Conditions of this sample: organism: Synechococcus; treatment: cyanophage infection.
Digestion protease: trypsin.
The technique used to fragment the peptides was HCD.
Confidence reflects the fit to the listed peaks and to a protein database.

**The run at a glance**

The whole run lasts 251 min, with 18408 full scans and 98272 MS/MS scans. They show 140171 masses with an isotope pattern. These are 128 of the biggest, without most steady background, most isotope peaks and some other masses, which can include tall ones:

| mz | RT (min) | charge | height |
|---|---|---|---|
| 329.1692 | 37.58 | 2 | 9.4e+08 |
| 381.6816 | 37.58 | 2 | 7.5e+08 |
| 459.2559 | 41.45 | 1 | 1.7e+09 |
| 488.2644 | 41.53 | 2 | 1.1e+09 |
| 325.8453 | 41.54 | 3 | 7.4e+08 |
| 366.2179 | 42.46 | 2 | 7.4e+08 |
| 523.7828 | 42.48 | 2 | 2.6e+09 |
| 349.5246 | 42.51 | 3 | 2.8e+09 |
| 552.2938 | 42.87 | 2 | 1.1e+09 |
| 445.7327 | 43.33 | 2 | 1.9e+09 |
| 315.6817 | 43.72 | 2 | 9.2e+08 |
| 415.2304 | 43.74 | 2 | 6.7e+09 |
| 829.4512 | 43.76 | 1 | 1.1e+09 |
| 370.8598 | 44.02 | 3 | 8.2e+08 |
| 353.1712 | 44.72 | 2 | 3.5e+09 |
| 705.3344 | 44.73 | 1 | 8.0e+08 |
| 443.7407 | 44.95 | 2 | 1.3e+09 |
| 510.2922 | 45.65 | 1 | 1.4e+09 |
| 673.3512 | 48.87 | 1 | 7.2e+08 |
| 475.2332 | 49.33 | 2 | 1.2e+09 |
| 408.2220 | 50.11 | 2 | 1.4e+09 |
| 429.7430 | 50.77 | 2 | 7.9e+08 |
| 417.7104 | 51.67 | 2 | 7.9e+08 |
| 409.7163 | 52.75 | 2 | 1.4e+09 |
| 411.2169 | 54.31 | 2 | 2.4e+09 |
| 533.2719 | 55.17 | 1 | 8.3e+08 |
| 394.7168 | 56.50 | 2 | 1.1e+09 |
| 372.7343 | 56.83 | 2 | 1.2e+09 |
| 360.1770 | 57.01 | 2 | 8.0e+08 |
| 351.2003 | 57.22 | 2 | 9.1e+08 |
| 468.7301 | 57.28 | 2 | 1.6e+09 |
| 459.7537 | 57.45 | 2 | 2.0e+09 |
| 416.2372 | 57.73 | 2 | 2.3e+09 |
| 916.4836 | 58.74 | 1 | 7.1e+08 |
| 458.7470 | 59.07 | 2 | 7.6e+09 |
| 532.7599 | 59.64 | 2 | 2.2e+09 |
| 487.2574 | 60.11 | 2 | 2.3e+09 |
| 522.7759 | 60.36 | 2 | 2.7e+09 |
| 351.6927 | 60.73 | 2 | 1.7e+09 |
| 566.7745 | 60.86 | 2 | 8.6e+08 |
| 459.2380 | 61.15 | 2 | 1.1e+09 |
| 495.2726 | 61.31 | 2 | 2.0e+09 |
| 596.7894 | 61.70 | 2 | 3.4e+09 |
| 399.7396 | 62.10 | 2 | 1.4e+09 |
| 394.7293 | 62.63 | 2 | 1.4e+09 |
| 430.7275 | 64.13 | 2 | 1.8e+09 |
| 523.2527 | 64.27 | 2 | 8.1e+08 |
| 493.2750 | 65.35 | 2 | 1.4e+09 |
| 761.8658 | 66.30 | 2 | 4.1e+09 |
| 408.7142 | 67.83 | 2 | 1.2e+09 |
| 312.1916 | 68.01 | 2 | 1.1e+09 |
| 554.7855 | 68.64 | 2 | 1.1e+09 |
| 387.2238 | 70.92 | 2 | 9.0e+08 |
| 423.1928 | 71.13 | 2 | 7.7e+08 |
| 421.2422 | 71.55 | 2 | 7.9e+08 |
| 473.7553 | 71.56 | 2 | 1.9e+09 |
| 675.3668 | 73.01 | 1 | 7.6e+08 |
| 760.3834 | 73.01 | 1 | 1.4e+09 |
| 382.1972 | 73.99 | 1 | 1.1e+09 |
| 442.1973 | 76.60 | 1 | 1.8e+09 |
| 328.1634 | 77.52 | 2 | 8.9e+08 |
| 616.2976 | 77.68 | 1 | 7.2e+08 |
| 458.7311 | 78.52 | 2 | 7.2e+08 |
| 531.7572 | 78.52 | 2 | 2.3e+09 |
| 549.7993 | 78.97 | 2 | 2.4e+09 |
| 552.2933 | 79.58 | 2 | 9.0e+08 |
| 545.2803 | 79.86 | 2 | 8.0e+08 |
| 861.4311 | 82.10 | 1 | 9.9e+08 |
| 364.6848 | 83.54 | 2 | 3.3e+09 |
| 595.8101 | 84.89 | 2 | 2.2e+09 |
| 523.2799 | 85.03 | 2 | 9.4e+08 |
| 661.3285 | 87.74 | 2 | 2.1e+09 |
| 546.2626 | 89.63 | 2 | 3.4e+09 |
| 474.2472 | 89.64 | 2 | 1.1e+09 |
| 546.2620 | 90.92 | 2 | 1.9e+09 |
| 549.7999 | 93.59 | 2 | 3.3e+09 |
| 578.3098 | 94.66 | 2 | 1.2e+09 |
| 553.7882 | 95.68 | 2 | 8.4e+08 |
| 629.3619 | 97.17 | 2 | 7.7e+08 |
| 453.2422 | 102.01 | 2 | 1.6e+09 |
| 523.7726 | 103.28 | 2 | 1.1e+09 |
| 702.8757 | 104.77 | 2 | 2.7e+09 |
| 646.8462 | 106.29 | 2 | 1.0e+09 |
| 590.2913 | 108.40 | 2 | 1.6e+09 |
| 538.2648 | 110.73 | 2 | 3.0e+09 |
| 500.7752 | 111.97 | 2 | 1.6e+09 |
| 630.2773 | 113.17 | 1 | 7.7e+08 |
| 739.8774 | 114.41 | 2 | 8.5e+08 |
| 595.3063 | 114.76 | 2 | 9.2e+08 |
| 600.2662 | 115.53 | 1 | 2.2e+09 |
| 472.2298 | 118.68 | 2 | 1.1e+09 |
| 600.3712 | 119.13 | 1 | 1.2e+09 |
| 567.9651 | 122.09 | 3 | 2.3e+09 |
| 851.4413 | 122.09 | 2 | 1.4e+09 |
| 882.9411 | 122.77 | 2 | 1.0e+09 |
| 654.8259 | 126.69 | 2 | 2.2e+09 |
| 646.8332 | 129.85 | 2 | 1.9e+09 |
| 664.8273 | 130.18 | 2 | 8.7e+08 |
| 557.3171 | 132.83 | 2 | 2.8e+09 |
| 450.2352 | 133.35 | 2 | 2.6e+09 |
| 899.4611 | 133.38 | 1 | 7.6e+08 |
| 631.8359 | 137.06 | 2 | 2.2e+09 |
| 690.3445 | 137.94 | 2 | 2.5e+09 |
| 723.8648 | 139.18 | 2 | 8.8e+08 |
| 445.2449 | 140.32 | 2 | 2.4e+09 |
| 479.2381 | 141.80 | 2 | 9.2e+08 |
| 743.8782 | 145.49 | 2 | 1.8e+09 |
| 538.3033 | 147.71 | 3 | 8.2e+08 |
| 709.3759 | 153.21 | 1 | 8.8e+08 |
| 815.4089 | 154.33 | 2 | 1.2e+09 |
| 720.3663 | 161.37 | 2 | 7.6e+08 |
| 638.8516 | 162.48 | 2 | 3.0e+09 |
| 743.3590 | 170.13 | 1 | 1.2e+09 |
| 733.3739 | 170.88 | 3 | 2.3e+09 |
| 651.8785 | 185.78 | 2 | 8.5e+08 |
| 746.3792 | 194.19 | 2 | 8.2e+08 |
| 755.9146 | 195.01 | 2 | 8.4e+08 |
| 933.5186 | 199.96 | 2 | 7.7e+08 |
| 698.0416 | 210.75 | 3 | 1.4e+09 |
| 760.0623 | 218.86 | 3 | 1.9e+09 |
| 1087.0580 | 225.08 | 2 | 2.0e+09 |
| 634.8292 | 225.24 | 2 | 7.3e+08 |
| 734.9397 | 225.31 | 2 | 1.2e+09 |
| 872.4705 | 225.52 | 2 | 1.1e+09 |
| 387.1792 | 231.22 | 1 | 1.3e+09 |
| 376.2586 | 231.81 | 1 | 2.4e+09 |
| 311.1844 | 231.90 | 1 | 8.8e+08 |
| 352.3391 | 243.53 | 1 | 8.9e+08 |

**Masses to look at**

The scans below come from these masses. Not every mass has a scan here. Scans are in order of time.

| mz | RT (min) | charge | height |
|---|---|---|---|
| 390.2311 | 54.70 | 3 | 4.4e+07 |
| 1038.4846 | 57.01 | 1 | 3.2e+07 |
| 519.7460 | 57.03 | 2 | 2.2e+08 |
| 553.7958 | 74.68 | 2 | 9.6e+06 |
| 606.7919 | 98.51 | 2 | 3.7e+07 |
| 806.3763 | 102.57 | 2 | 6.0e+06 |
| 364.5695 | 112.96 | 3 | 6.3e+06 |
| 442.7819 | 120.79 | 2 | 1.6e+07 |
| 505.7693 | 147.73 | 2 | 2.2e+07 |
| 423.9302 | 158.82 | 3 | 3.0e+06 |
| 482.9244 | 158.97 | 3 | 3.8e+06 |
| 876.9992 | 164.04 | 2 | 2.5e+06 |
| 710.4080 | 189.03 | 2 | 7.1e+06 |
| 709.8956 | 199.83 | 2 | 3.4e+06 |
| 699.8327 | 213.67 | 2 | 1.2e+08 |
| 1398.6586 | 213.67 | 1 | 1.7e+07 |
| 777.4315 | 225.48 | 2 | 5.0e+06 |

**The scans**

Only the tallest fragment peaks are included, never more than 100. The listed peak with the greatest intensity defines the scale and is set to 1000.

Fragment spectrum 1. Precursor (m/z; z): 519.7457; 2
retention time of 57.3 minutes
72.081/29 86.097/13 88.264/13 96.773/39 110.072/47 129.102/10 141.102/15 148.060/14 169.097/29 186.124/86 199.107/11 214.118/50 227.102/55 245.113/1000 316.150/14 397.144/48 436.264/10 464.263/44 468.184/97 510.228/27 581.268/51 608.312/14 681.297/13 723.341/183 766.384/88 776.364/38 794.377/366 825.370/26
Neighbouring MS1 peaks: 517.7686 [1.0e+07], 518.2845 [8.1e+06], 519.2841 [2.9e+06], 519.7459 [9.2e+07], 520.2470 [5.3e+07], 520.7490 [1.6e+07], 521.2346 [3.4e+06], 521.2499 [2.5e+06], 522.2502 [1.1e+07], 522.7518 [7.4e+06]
Leading candidate: NVIHGSDAPE
Chance of being right: 0.99
Marked peaks: 245.113 is y2, 794.377 is b8, 723.341 is b7, 766.384 is a8, 186.124 is a2, 227.102 is y2-H2O, 214.118 is b2, 397.144 is int(HGSD), 110.072 is H immonium, 464.263 is b4, 776.364 is b8-H2O, 72.081 is V immonium, 169.097 is int(AP), 825.370 is y8, 141.102 is int(AP-CO), 316.150 is y3, 608.312 is b6, 148.060 is y1, 86.097 is L/I immonium, 436.264 is a4

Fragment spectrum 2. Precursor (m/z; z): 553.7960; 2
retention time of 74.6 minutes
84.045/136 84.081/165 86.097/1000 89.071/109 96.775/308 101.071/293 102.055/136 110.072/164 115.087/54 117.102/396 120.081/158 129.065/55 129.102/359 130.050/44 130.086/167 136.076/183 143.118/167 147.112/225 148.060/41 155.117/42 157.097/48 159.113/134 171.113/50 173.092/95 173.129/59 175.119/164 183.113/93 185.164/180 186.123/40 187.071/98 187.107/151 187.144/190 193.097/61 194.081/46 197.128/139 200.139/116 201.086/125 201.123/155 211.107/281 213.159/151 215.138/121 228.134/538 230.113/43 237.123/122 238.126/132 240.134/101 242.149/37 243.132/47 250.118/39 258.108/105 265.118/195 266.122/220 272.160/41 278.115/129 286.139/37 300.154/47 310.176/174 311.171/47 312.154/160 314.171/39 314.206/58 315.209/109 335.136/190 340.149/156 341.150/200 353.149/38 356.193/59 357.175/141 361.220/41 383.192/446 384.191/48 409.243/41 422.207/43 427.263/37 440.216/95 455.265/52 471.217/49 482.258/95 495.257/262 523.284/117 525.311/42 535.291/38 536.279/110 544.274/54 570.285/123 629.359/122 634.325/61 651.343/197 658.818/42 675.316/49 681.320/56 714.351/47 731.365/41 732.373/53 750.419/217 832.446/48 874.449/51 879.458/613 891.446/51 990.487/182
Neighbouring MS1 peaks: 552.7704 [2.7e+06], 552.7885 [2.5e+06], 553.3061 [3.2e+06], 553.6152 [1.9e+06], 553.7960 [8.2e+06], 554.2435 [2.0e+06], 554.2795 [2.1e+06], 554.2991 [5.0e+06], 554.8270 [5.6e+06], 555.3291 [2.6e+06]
Leading candidate: VQEVQNVYK
Chance of being right: 0.99
Marked peaks: 879.458 is y7, 228.134 is b2, 129.102 is y1-H2O, 101.071 is Q immonium, 211.107 is b2-NH3, 495.257 is y8-H2O(2+), 147.112 is y1, 750.419 is y6, 651.343 is y5, 136.076 is Y immonium, 990.487 is y8-NH3, 310.176 is y2, 130.086 is y1-NH3, 84.081 is K-NH3 immonium, 340.149 is b3-NH3, 357.175 is b3, 84.045 is E-H2O immonium, 102.055 is E immonium, 523.284 is y4, 200.139 is a2, 634.325 is y5-NH3, 681.320 is b6-NH3, 471.217 is int(EVQN), 409.243 is y3

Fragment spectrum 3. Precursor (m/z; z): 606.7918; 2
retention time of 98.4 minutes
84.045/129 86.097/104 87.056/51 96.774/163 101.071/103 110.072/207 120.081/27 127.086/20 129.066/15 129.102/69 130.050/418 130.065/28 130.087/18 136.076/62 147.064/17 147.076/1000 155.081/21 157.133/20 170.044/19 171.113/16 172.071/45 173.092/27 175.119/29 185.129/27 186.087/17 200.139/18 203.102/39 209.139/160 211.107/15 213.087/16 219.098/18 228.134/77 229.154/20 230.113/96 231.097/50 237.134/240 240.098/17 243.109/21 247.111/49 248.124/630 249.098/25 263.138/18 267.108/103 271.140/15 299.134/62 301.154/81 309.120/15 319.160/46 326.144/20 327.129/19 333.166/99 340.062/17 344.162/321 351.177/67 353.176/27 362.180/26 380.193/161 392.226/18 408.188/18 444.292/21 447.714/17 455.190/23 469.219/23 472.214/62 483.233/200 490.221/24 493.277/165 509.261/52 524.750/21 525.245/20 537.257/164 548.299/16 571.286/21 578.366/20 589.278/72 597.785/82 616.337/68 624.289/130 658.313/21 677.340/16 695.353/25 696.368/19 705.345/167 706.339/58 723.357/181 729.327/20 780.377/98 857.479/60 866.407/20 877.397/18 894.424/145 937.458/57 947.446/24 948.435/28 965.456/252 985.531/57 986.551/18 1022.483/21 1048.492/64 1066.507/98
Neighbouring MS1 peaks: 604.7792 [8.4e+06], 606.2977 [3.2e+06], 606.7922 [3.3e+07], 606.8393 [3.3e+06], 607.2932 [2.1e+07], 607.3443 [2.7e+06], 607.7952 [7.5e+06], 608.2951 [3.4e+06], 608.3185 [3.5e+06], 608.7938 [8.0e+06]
Leading candidate: HVNWSVGNATQ
Chance of being right: 0.99
Marked peaks: 147.076 is y1, 248.124 is y2, 130.050 is y1-NH3, 965.456 is b9, 237.134 is b2, 110.072 is H immonium, 483.233 is b9(2+), 723.357 is b6, 705.345 is b6-H2O, 537.257 is b4, 209.139 is a2, 894.424 is b8, 624.289 is b5, 84.045 is Q-NH3 immonium, 101.071 is Q immonium, 333.166 is b3-H2O, 780.377 is b7, 1066.507 is b10, 230.113 is y2-H2O, 597.785 is precursor-H2O(2+), 351.177 is b3, 1048.492 is b10-H2O, 472.214 is y5-H2O, 937.458 is a9, 509.261 is a4, 87.056 is N immonium, 231.097 is y2-NH3, 319.160 is y3, 172.071 is int(GN), 948.435 is b9-NH3, 353.176 is b6-H2O(2+), 173.092 is int(AT), 362.180 is b6(2+), 947.446 is b9-H2O, 490.221 is y5, 571.286 is y6-H2O, 658.313 is y7-H2O, 524.750 is b10-H2O(2+), 243.109 is int(GNA), 155.081 is int(AT-H2O), 525.245 is b10-NH3(2+), 877.397 is b8-NH3, 447.714 is b8(2+), 186.087 is int(NA), 129.066 is y1-H2O, 271.140 is int(VGN)

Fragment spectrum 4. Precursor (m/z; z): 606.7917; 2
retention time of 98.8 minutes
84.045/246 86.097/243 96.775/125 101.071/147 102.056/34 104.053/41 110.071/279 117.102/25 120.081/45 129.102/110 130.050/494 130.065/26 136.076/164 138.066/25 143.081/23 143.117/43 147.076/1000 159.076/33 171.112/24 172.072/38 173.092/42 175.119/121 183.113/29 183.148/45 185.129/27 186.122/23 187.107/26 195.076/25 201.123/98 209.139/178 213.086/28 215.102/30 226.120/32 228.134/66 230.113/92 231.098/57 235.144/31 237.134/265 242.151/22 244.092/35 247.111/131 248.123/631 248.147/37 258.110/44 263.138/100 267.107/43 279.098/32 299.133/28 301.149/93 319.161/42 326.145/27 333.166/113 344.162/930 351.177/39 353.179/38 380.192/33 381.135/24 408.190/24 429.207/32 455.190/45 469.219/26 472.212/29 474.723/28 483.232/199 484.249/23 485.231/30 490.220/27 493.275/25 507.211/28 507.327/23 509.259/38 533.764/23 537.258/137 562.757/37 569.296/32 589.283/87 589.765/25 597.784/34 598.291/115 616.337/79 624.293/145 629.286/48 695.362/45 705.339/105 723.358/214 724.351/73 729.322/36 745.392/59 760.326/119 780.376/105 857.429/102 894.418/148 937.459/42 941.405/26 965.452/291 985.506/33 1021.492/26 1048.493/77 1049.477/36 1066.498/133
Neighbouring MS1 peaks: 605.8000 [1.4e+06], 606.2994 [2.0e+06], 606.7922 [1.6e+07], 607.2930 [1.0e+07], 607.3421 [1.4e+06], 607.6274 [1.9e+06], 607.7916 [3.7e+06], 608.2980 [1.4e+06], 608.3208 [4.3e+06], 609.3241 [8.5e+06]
Same precursor as scan 3 and at about the same time. The peaks in common include scan 3's b8, b9, b9(2+), b10, y1, y2, y3 and y5.
Leading candidate: HVNWSVGNATQ
Chance of being right: 0.99
Marked peaks: 147.076 is y1, 248.123 is y2, 130.050 is y1-NH3, 965.452 is b9, 110.071 is H immonium, 237.134 is b2, 84.045 is Q-NH3 immonium, 723.358 is b6, 483.232 is b9(2+), 209.139 is a2, 894.418 is b8, 101.071 is Q immonium, 624.293 is b5, 537.258 is b4, 1066.498 is b10, 333.166 is b3-H2O, 780.376 is b7, 705.339 is b6-H2O, 301.149 is y3-H2O, 230.113 is y2-H2O, 589.283 is y6, 1048.493 is b10-H2O, 231.098 is y2-NH3, 695.362 is a6, 173.092 is int(AT), 319.161 is y3, 937.459 is a9, 351.177 is b3, 172.072 is int(GN), 509.259 is a4, 353.179 is b6-H2O(2+), 1049.477 is b10-NH3, 597.784 is precursor-H2O(2+), 472.212 is y5-H2O, 474.723 is b9-NH3(2+), 490.220 is y5, 187.107 is int(SV), 533.764 is b10(2+)

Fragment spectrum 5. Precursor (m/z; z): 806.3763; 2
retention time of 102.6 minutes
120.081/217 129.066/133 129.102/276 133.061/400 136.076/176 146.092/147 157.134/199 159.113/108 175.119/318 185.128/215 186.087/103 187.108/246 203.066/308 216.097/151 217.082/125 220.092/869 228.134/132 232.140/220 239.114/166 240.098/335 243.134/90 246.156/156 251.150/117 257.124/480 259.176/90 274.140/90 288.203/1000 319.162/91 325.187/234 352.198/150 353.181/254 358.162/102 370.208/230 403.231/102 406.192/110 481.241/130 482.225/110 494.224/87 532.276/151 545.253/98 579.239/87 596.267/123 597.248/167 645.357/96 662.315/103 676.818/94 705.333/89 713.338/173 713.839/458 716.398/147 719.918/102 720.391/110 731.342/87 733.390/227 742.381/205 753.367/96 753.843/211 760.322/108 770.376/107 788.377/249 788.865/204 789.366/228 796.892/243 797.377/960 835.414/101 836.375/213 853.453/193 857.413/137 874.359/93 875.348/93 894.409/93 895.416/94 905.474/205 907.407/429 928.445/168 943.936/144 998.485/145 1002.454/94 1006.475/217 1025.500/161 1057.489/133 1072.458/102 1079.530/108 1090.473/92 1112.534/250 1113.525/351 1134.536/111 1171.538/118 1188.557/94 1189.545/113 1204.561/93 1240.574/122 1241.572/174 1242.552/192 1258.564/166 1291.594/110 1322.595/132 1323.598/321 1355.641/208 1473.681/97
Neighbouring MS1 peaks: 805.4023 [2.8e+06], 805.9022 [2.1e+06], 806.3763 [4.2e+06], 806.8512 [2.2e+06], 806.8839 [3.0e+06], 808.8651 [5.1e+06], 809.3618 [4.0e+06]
Leading candidate: QQIEDYDKSVSVSN
Chance of being right: 0.99
Marked peaks: 797.377 is precursor-H2O(2+), 220.092 is y2, 257.124 is b2, 133.061 is y1, 1113.525 is y10, 240.098 is b2-NH3, 203.066 is y2-NH3, 353.181 is b3-NH3, 370.208 is b3, 1355.641 is y12, 1242.552 is y11, 136.076 is Y immonium, 597.248 is b5-NH3, 239.114 is b2-H2O, 352.198 is b3-H2O, 998.485 is y9, 481.241 is b4-H2O, 596.267 is b5-H2O, 1189.545 is b10-NH3, 406.192 is y4, 482.225 is b4-NH3, 720.391 is y7, 760.322 is b6-NH3, 358.162 is int(IED), 835.414 is y8, 545.253 is b9-H2O(2+), 1188.557 is b10-H2O, 1002.454 is b8-H2O, 875.348 is b7-NH3, 874.359 is b7-H2O, 1090.473 is b9-NH3, 319.162 is y3, 274.140 is int(SVS), 731.342 is b13-H2O(2+), 494.224 is int(YDKS)

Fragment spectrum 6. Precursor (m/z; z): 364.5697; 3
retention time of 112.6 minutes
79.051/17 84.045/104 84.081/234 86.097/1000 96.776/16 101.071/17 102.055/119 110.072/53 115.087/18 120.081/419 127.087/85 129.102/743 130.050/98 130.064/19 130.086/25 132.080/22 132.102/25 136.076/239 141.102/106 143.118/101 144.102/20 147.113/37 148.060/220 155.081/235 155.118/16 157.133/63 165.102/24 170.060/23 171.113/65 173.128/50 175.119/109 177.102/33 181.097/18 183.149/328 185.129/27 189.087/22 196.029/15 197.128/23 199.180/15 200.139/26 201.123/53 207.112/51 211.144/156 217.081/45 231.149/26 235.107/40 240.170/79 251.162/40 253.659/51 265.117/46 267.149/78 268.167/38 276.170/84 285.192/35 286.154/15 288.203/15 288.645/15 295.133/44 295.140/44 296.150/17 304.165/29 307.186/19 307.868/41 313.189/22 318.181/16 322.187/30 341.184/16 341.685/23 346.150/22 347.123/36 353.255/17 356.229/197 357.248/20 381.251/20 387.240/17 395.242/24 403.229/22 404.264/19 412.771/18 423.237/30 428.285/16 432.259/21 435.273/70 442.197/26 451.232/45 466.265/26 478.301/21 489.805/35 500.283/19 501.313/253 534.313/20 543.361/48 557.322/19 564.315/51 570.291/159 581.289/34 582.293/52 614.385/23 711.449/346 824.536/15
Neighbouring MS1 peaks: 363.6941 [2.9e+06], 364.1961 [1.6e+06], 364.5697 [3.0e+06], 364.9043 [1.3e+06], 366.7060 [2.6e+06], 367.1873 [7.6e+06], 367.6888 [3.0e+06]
Leading candidate: IGPIPLPTKR
Chance of being right: 0.99
Marked peaks: 86.097 is L/I immonium, 711.449 is y6, 501.313 is y4, 84.081 is K-NH3 immonium, 356.229 is y6(2+), 175.119 is y1, 143.118 is a2, 240.170 is a3, 171.113 is b2, 307.868 is y8(3+), 251.162 is y4(2+), 268.167 is b3, 489.805 is y9(2+), 478.301 is b5, 381.251 is b4, 404.264 is y3, 412.771 is y7(2+), 387.240 is y3-NH3, 353.255 is a4, 824.536 is y7

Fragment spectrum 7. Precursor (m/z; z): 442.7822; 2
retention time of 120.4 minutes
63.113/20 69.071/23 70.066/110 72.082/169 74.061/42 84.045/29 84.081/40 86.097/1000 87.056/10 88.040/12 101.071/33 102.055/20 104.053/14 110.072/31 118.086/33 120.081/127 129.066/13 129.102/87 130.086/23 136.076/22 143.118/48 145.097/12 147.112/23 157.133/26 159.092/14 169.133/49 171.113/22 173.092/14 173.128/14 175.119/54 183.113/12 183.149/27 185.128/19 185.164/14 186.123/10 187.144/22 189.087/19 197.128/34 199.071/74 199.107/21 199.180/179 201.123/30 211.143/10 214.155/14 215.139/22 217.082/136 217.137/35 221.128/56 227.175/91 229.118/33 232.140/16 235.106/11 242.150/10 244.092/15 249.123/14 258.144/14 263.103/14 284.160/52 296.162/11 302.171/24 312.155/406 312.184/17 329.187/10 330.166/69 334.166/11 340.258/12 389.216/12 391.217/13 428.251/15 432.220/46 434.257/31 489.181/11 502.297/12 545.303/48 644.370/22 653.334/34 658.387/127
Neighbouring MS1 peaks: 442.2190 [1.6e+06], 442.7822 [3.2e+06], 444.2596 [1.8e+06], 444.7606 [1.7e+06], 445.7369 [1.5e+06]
Leading candidate: IILLAEGR
Chance of being right: 0.95
Marked peaks: 86.097 is L/I immonium, 199.180 is a2, 658.387 is y6, 227.175 is b2, 175.119 is y1, 545.303 is y5, 432.220 is y4, 84.045 is E-H2O immonium, 102.055 is E immonium, 232.140 is y2, 340.258 is b3

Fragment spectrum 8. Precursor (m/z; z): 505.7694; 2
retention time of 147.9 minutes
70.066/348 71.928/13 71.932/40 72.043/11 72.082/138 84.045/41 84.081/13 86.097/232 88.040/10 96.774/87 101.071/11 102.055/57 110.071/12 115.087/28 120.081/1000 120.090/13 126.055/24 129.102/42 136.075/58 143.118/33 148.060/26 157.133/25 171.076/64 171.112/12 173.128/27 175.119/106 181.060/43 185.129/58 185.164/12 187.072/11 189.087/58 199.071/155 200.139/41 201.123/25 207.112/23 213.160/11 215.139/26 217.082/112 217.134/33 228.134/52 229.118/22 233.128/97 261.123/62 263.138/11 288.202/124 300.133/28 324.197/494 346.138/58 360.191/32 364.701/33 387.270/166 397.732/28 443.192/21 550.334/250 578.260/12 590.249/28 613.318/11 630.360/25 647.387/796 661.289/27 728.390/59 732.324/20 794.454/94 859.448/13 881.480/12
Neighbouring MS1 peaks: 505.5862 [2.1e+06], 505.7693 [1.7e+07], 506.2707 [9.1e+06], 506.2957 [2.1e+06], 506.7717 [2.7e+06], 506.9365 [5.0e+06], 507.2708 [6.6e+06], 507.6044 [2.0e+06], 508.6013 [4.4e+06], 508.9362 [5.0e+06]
Leading candidate: ESFPYVLR
Chance of being right: 0.99
Marked peaks: 120.081 is F immonium, 647.387 is y5, 324.197 is y5(2+), 70.066 is P immonium, 550.334 is y4, 86.097 is L/I immonium, 387.270 is y3, 199.071 is b2-H2O, 72.082 is V immonium, 288.202 is y2, 217.082 is b2, 175.119 is y1, 233.128 is int(PY-CO), 794.454 is y6, 261.123 is int(PY), 346.138 is b3-H2O, 136.075 is Y immonium, 189.087 is a2, 102.055 is a1, 84.045 is E-H2O immonium, 360.191 is int(PYV), 397.732 is y6(2+), 630.360 is y5-NH3, 443.192 is b4-H2O, 185.164 is int(VL-CO), 881.480 is y7, 263.138 is int(YV), 213.160 is int(VL)

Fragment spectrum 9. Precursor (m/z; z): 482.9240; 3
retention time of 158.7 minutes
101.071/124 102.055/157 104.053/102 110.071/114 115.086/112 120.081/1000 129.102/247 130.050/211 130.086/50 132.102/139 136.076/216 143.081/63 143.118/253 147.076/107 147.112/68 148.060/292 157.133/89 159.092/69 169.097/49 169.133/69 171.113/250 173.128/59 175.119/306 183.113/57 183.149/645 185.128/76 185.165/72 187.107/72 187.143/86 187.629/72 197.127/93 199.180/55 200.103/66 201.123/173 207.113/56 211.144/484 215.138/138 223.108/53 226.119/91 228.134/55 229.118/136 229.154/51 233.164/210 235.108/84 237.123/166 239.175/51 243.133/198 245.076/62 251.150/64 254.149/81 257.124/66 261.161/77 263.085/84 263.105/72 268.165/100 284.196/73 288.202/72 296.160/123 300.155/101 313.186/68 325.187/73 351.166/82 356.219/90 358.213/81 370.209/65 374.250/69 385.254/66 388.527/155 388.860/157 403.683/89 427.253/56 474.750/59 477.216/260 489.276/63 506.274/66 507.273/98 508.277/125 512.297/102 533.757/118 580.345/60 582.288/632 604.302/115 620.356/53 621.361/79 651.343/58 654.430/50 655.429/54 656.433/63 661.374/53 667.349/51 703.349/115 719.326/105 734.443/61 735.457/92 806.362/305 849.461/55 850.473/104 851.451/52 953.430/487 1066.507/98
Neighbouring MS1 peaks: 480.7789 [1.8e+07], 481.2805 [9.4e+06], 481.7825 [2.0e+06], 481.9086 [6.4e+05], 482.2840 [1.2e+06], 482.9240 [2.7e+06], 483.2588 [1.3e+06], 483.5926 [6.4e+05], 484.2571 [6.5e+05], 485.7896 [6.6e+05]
Leading candidate: LGLPLFSDDDAKR
Chance of being right: 0.99
Marked peaks: 120.081 is F immonium, 582.288 is y10(2+), 953.430 is y8, 175.119 is y1, 806.362 is y7, 477.216 is y8(2+), 143.118 is a2, 171.113 is b2, 388.860 is y10(3+) 13C, 388.527 is y10(3+), 533.757 is y9(2+), 604.302 is y5, 719.326 is y6, 268.165 is int(GLP), 1066.507 is y9, 403.683 is y7(2+), 351.166 is y6-H2O(2+), 358.213 is int(PLF), 284.196 is b3, 187.629 is y3(2+), 374.250 is y3, 489.276 is y4

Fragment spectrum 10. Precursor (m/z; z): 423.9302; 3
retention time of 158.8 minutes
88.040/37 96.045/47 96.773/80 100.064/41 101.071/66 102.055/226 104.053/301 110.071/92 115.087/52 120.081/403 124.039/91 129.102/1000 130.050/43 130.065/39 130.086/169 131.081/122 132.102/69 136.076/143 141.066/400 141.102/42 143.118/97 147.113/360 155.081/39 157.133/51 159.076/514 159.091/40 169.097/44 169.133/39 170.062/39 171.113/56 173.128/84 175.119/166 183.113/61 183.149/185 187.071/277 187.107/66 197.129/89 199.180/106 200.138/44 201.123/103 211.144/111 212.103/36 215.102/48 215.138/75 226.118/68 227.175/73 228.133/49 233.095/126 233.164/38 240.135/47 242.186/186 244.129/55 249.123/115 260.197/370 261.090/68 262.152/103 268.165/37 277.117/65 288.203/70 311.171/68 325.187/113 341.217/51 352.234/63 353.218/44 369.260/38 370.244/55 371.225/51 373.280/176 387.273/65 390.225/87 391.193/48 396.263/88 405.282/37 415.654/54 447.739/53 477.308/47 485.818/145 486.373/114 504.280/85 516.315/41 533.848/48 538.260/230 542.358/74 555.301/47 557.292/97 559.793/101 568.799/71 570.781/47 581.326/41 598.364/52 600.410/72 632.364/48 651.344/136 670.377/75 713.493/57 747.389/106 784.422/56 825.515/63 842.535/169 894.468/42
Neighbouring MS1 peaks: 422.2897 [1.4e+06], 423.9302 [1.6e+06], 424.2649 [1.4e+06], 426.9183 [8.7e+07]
Leading candidate: GELKELNLILK
Chance of being right: 0.99
Marked peaks: 129.102 is y1-H2O, 159.076 is a2, 260.197 is y2, 147.113 is y1, 187.071 is b2, 102.055 is E immonium, 242.186 is y2-H2O, 373.280 is y3, 130.086 is y1-NH3, 842.535 is y7, 485.818 is y8(2+), 557.292 is b5, 670.377 is b6, 542.358 is y9(2+), 600.410 is y5, 825.515 is y7-NH3, 713.493 is y6, 784.422 is b7, 598.364 is y10-NH3(2+), 341.217 is int(LNL), 533.848 is y9-NH3(2+), 477.308 is y8-NH3(2+)

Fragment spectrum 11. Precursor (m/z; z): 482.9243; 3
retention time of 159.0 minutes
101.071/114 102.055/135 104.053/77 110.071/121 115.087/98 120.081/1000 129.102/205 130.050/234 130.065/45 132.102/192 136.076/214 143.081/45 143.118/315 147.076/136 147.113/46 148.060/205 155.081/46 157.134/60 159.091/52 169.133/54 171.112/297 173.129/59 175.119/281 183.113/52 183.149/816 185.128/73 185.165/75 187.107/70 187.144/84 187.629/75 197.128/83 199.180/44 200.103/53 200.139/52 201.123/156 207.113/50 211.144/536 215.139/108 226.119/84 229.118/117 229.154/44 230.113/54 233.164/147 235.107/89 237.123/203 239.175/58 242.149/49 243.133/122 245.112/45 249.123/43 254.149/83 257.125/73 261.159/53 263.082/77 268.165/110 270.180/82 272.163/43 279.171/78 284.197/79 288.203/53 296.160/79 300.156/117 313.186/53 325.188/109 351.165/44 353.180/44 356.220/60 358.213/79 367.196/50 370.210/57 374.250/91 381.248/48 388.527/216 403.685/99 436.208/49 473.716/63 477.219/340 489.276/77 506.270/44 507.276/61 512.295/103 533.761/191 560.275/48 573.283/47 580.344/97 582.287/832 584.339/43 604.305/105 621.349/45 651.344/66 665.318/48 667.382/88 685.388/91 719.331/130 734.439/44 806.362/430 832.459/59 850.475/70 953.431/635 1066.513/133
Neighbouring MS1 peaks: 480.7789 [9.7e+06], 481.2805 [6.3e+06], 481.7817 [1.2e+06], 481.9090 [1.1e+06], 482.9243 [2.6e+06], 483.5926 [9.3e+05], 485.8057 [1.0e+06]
The same precursor as scan 9 and at about the same time. The peaks in common include that scan's y7, y7(2+), y8, y8(2+), y9, y9(2+), y10(2+) and y10(3+).
Leading candidate: LGLPLFSDDDAKR
Chance of being right: 0.99
Marked peaks: 120.081 is F immonium, 582.287 is y10(2+), 953.431 is y8, 806.362 is y7, 477.219 is y8(2+), 143.118 is a2, 171.112 is b2, 175.119 is y1, 388.527 is y10(3+), 533.761 is y9(2+), 1066.513 is y9, 719.331 is y6, 268.165 is int(GLP), 604.305 is y5, 403.685 is y7(2+), 374.250 is y3, 358.213 is int(PLF), 284.197 is b3, 489.276 is y4, 187.629 is y3(2+), 381.248 is b4, 573.283 is y10-H2O(2+), 351.165 is y6-H2O(2+)

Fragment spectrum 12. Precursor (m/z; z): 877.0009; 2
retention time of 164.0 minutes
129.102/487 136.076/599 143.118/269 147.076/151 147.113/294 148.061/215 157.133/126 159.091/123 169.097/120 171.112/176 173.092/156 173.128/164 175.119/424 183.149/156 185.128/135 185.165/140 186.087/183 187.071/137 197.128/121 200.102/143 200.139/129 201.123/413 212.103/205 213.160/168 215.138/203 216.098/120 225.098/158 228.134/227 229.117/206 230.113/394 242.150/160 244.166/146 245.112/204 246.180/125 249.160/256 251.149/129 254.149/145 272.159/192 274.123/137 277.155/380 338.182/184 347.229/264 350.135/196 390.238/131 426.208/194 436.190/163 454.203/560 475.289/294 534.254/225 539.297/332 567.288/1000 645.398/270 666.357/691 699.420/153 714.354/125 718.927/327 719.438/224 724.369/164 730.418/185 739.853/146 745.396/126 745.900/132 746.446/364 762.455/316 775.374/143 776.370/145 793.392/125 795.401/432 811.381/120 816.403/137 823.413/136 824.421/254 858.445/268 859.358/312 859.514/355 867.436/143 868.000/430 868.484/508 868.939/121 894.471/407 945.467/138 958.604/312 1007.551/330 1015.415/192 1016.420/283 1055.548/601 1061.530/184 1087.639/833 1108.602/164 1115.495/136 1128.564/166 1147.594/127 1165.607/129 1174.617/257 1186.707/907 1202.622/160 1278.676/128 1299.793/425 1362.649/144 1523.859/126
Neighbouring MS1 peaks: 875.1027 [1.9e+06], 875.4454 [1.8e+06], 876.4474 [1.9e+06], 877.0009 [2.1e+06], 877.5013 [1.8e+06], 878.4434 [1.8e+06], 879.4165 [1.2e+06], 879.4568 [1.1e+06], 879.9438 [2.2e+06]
Leading candidate: TQSHLVEVLTGIQTVK
Chance of being right: 0.90
Marked peaks: 567.288 is b5, 1186.707 is y11, 1087.639 is y10, 666.357 is b6, 454.203 is b4, 868.484 is precursor-NH3(2+), 129.102 is y1-H2O, 795.401 is b7, 868.000 is precursor-H2O(2+), 1299.793 is y12, 201.123 is int(TV), 894.471 is b8, 230.113 is b2, 746.446 is y7, 859.514 is y8, 539.297 is a5, 1007.551 is b9, 718.927 is y13(2+), 762.455 is y14(2+), 958.604 is y9, 147.113 is y1, 475.289 is y4, 645.398 is y6, 143.118 is int(GI-CO), 347.229 is y3, 229.117 is int(VE), 212.103 is b2-H2O, 215.138 is int(LT), 426.208 is a4, 272.159 is int(LTG), 338.182 is int(SHL), 171.112 is int(GI), 213.160 is int(LV), 173.128 is int(TV-CO), 1108.602 is b10, 436.190 is b4-H2O, 242.150 is int(IQ), 225.098 is int(SH), 254.149 is int(LTG-H2O), 185.165 is int(LV-CO), 745.900 is b14-NH3(2+), 251.149 is int(HL), 1165.607 is b11, 1147.594 is b11-H2O, 745.396 is b14-H2O(2+), 1523.859 is y14, 246.180 is y2, 197.128 is int(LT-H2O), 216.098 is int(QS)

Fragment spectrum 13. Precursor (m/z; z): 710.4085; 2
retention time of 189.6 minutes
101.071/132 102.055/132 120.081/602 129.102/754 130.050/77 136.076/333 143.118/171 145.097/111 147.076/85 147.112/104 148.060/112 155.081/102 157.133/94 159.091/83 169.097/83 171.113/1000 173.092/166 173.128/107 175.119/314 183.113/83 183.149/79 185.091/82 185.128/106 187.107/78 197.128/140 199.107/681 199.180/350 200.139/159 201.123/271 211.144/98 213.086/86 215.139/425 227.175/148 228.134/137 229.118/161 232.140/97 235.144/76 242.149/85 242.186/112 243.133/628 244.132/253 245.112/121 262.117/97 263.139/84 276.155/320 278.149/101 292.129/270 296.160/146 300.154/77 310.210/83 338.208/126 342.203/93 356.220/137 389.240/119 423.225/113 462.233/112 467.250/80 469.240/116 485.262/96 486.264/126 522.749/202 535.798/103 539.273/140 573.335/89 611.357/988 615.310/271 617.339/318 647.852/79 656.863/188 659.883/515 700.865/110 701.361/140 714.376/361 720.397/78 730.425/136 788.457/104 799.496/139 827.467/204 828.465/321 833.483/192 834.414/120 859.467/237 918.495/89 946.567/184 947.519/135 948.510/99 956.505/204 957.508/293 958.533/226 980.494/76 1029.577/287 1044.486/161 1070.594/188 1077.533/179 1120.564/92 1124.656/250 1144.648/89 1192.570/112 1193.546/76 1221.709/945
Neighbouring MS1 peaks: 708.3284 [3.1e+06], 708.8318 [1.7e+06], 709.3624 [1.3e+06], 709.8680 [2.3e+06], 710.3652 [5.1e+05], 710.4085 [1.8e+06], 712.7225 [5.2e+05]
Leading candidate: TPPPDLPSLLLKE
Chance of being right: 0.99
Marked peaks: 171.113 is a2, 611.357 is y11(2+), 1221.709 is y11, 199.107 is b2, 659.883 is y12(2+), 276.155 is y2, 1124.656 is y10, 296.160 is b3, 799.496 is y7, 102.055 is E immonium, 389.240 is y3, 423.225 is int(PPDL), 148.060 is y1, 278.149 is b3-H2O, 918.495 is b9, 130.050 is y1-H2O

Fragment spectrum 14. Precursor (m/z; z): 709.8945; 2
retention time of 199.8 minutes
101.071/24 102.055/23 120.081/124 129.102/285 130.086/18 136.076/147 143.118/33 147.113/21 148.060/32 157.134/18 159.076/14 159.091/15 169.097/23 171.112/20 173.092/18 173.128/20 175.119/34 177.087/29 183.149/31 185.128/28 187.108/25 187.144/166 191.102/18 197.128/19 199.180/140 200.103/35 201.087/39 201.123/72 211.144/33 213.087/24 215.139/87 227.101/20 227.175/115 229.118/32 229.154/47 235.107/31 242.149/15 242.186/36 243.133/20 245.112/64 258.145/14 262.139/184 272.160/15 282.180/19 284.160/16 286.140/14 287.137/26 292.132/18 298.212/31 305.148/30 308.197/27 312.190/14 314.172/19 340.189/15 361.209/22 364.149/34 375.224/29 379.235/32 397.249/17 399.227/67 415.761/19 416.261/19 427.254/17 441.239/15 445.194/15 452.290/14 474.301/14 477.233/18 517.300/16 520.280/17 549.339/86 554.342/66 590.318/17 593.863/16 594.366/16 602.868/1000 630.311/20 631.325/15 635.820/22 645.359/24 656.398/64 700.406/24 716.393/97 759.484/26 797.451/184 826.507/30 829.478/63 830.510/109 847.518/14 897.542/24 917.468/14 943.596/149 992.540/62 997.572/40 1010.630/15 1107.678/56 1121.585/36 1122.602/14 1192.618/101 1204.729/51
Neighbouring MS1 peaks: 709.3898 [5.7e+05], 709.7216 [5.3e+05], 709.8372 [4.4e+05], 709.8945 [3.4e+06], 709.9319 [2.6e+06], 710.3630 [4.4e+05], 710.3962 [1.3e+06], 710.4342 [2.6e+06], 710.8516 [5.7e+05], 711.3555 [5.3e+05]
Leading candidate: LLAEYIAQQLEK
Chance of being right: 0.99
Marked peaks: 129.102 is y1-H2O, 136.076 is Y immonium, 199.180 is a2, 227.175 is b2, 1192.618 is y10, 716.393 is y6, 829.478 is y7, 992.540 is y8, 1121.585 is y9, 298.212 is b3, 101.071 is Q immonium, 645.359 is y5, 102.055 is E immonium, 147.113 is y1, 130.086 is y1-NH3, 590.318 is b5, 427.254 is b4, 517.300 is y4, 258.145 is y2-H2O

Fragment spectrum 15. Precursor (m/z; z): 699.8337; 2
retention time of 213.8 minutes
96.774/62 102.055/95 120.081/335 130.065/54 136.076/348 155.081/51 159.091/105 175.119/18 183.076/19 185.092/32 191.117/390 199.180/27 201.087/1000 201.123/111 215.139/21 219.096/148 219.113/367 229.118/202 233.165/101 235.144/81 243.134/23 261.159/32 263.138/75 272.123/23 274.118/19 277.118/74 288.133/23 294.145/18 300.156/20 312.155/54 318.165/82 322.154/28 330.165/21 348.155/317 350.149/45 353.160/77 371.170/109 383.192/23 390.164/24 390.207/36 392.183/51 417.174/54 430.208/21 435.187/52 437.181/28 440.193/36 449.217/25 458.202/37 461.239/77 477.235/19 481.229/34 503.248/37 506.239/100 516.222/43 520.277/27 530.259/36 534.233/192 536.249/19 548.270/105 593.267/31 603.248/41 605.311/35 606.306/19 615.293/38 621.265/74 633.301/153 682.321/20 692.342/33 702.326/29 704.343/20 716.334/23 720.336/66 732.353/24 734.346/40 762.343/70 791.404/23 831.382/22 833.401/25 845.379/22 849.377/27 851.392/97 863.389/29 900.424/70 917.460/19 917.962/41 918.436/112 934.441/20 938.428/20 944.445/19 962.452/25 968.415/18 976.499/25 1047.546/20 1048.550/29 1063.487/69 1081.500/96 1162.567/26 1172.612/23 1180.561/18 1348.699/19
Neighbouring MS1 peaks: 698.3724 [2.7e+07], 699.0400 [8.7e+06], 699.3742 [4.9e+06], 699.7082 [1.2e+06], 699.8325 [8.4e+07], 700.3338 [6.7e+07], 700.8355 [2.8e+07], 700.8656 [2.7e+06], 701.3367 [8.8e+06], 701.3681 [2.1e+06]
Leading candidate: TFDLAPSWYVEA
Chance of being right: 0.99
Marked peaks: 201.087 is y2-H2O, 136.076 is Y immonium, 120.081 is F immonium, 534.233 is int(PSWY), 633.301 is int(PSWYV), 219.096 is y2, 918.436 is b8, 371.170 is int(PSW), 159.091 is W immonium, 548.270 is b5, 851.392 is y7, 1081.500 is b9, 102.055 is E immonium, 318.165 is y3, 353.160 is int(PSW-H2O), 762.343 is int(PSWYVE), 900.424 is b8-H2O, 1063.487 is b9-H2O, 392.183 is int(YVE), 530.259 is b5-H2O, 481.229 is y4, 437.181 is int(SWY), 520.277 is a5, 1162.567 is b10-H2O, 449.217 is int(WYV), 732.353 is b7, 300.156 is y3-H2O, 477.235 is b4, 536.249 is int(SWYV), 1180.561 is b10

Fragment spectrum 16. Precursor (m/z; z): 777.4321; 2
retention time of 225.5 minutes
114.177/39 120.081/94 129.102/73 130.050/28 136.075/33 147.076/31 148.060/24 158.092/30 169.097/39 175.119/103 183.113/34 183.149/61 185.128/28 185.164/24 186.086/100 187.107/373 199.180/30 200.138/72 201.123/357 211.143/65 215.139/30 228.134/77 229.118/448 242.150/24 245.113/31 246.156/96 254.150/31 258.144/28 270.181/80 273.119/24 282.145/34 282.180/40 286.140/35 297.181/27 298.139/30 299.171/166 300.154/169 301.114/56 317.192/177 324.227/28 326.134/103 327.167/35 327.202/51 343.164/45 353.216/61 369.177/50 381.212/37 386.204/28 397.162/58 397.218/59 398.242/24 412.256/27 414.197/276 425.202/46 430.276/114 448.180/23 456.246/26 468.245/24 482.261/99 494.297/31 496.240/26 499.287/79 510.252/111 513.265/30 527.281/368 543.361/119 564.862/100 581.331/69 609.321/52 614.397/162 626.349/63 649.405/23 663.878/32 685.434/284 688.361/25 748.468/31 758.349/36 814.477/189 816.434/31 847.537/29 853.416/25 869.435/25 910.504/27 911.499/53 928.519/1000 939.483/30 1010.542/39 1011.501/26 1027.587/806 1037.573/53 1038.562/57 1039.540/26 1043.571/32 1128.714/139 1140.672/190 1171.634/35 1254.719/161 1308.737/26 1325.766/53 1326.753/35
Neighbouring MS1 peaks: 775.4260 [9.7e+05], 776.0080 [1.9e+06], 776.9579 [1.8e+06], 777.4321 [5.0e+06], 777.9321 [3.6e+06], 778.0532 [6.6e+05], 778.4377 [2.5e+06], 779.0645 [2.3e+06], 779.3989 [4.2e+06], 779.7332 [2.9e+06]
Leading candidate: DLANLVNEAALLAAR
Chance of being right: 0.99
Marked peaks: 928.519 is y9, 1027.587 is y10, 229.118 is b2, 527.281 is b5, 201.123 is a2, 685.434 is y7, 414.197 is b4, 1140.672 is y11, 814.477 is y8, 317.192 is y3, 300.154 is b3, 299.171 is int(LAN), 614.397 is y6, 1254.719 is y12, 543.361 is y5, 430.276 is y4, 510.252 is b5-NH3, 175.119 is y1, 186.086 is int(AN), 246.156 is y2, 499.287 is a5, 228.134 is int(NL), 200.138 is int(NL-CO), 626.349 is b6, 911.499 is y9-NH3, 609.321 is b6-NH3, 327.202 is int(NLV), 343.164 is int(VNE), 282.145 is b3-H2O, 158.092 is y1-NH3, 386.204 is a4, 185.128 is int(LA), 412.256 is int(LANL), 910.504 is y9-H2O, 1011.501 is b10, 456.246 is y9-NH3(2+), 869.435 is b8

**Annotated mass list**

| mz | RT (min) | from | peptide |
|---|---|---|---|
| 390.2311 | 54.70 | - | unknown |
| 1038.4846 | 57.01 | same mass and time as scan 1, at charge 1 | NVIHGSDAPE |
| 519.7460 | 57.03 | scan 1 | NVIHGSDAPE |
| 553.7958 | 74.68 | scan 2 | VQEVQNVYK |
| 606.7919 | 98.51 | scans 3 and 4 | HVNWSVGNATQ |
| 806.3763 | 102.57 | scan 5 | QQIEDYDKSVSVSN |
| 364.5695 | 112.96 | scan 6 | IGPIPLPTKR |
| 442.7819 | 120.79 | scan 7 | IILLAEGR |
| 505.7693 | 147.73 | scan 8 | ESFPYVLR |
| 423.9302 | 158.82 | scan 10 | GELKELNLILK |
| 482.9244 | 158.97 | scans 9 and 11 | LGLPLFSDDDAKR |
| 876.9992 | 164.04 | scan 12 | TQSHLVEVLTGIQTVK |
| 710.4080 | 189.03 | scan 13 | TPPPDLPSLLLKE |
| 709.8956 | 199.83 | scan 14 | LLAEYIAQQLEK |
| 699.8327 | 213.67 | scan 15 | TFDLAPSWYVEA |
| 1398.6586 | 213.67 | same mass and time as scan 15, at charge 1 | TFDLAPSWYVEA |
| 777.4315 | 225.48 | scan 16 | DLANLVNEAALLAAR |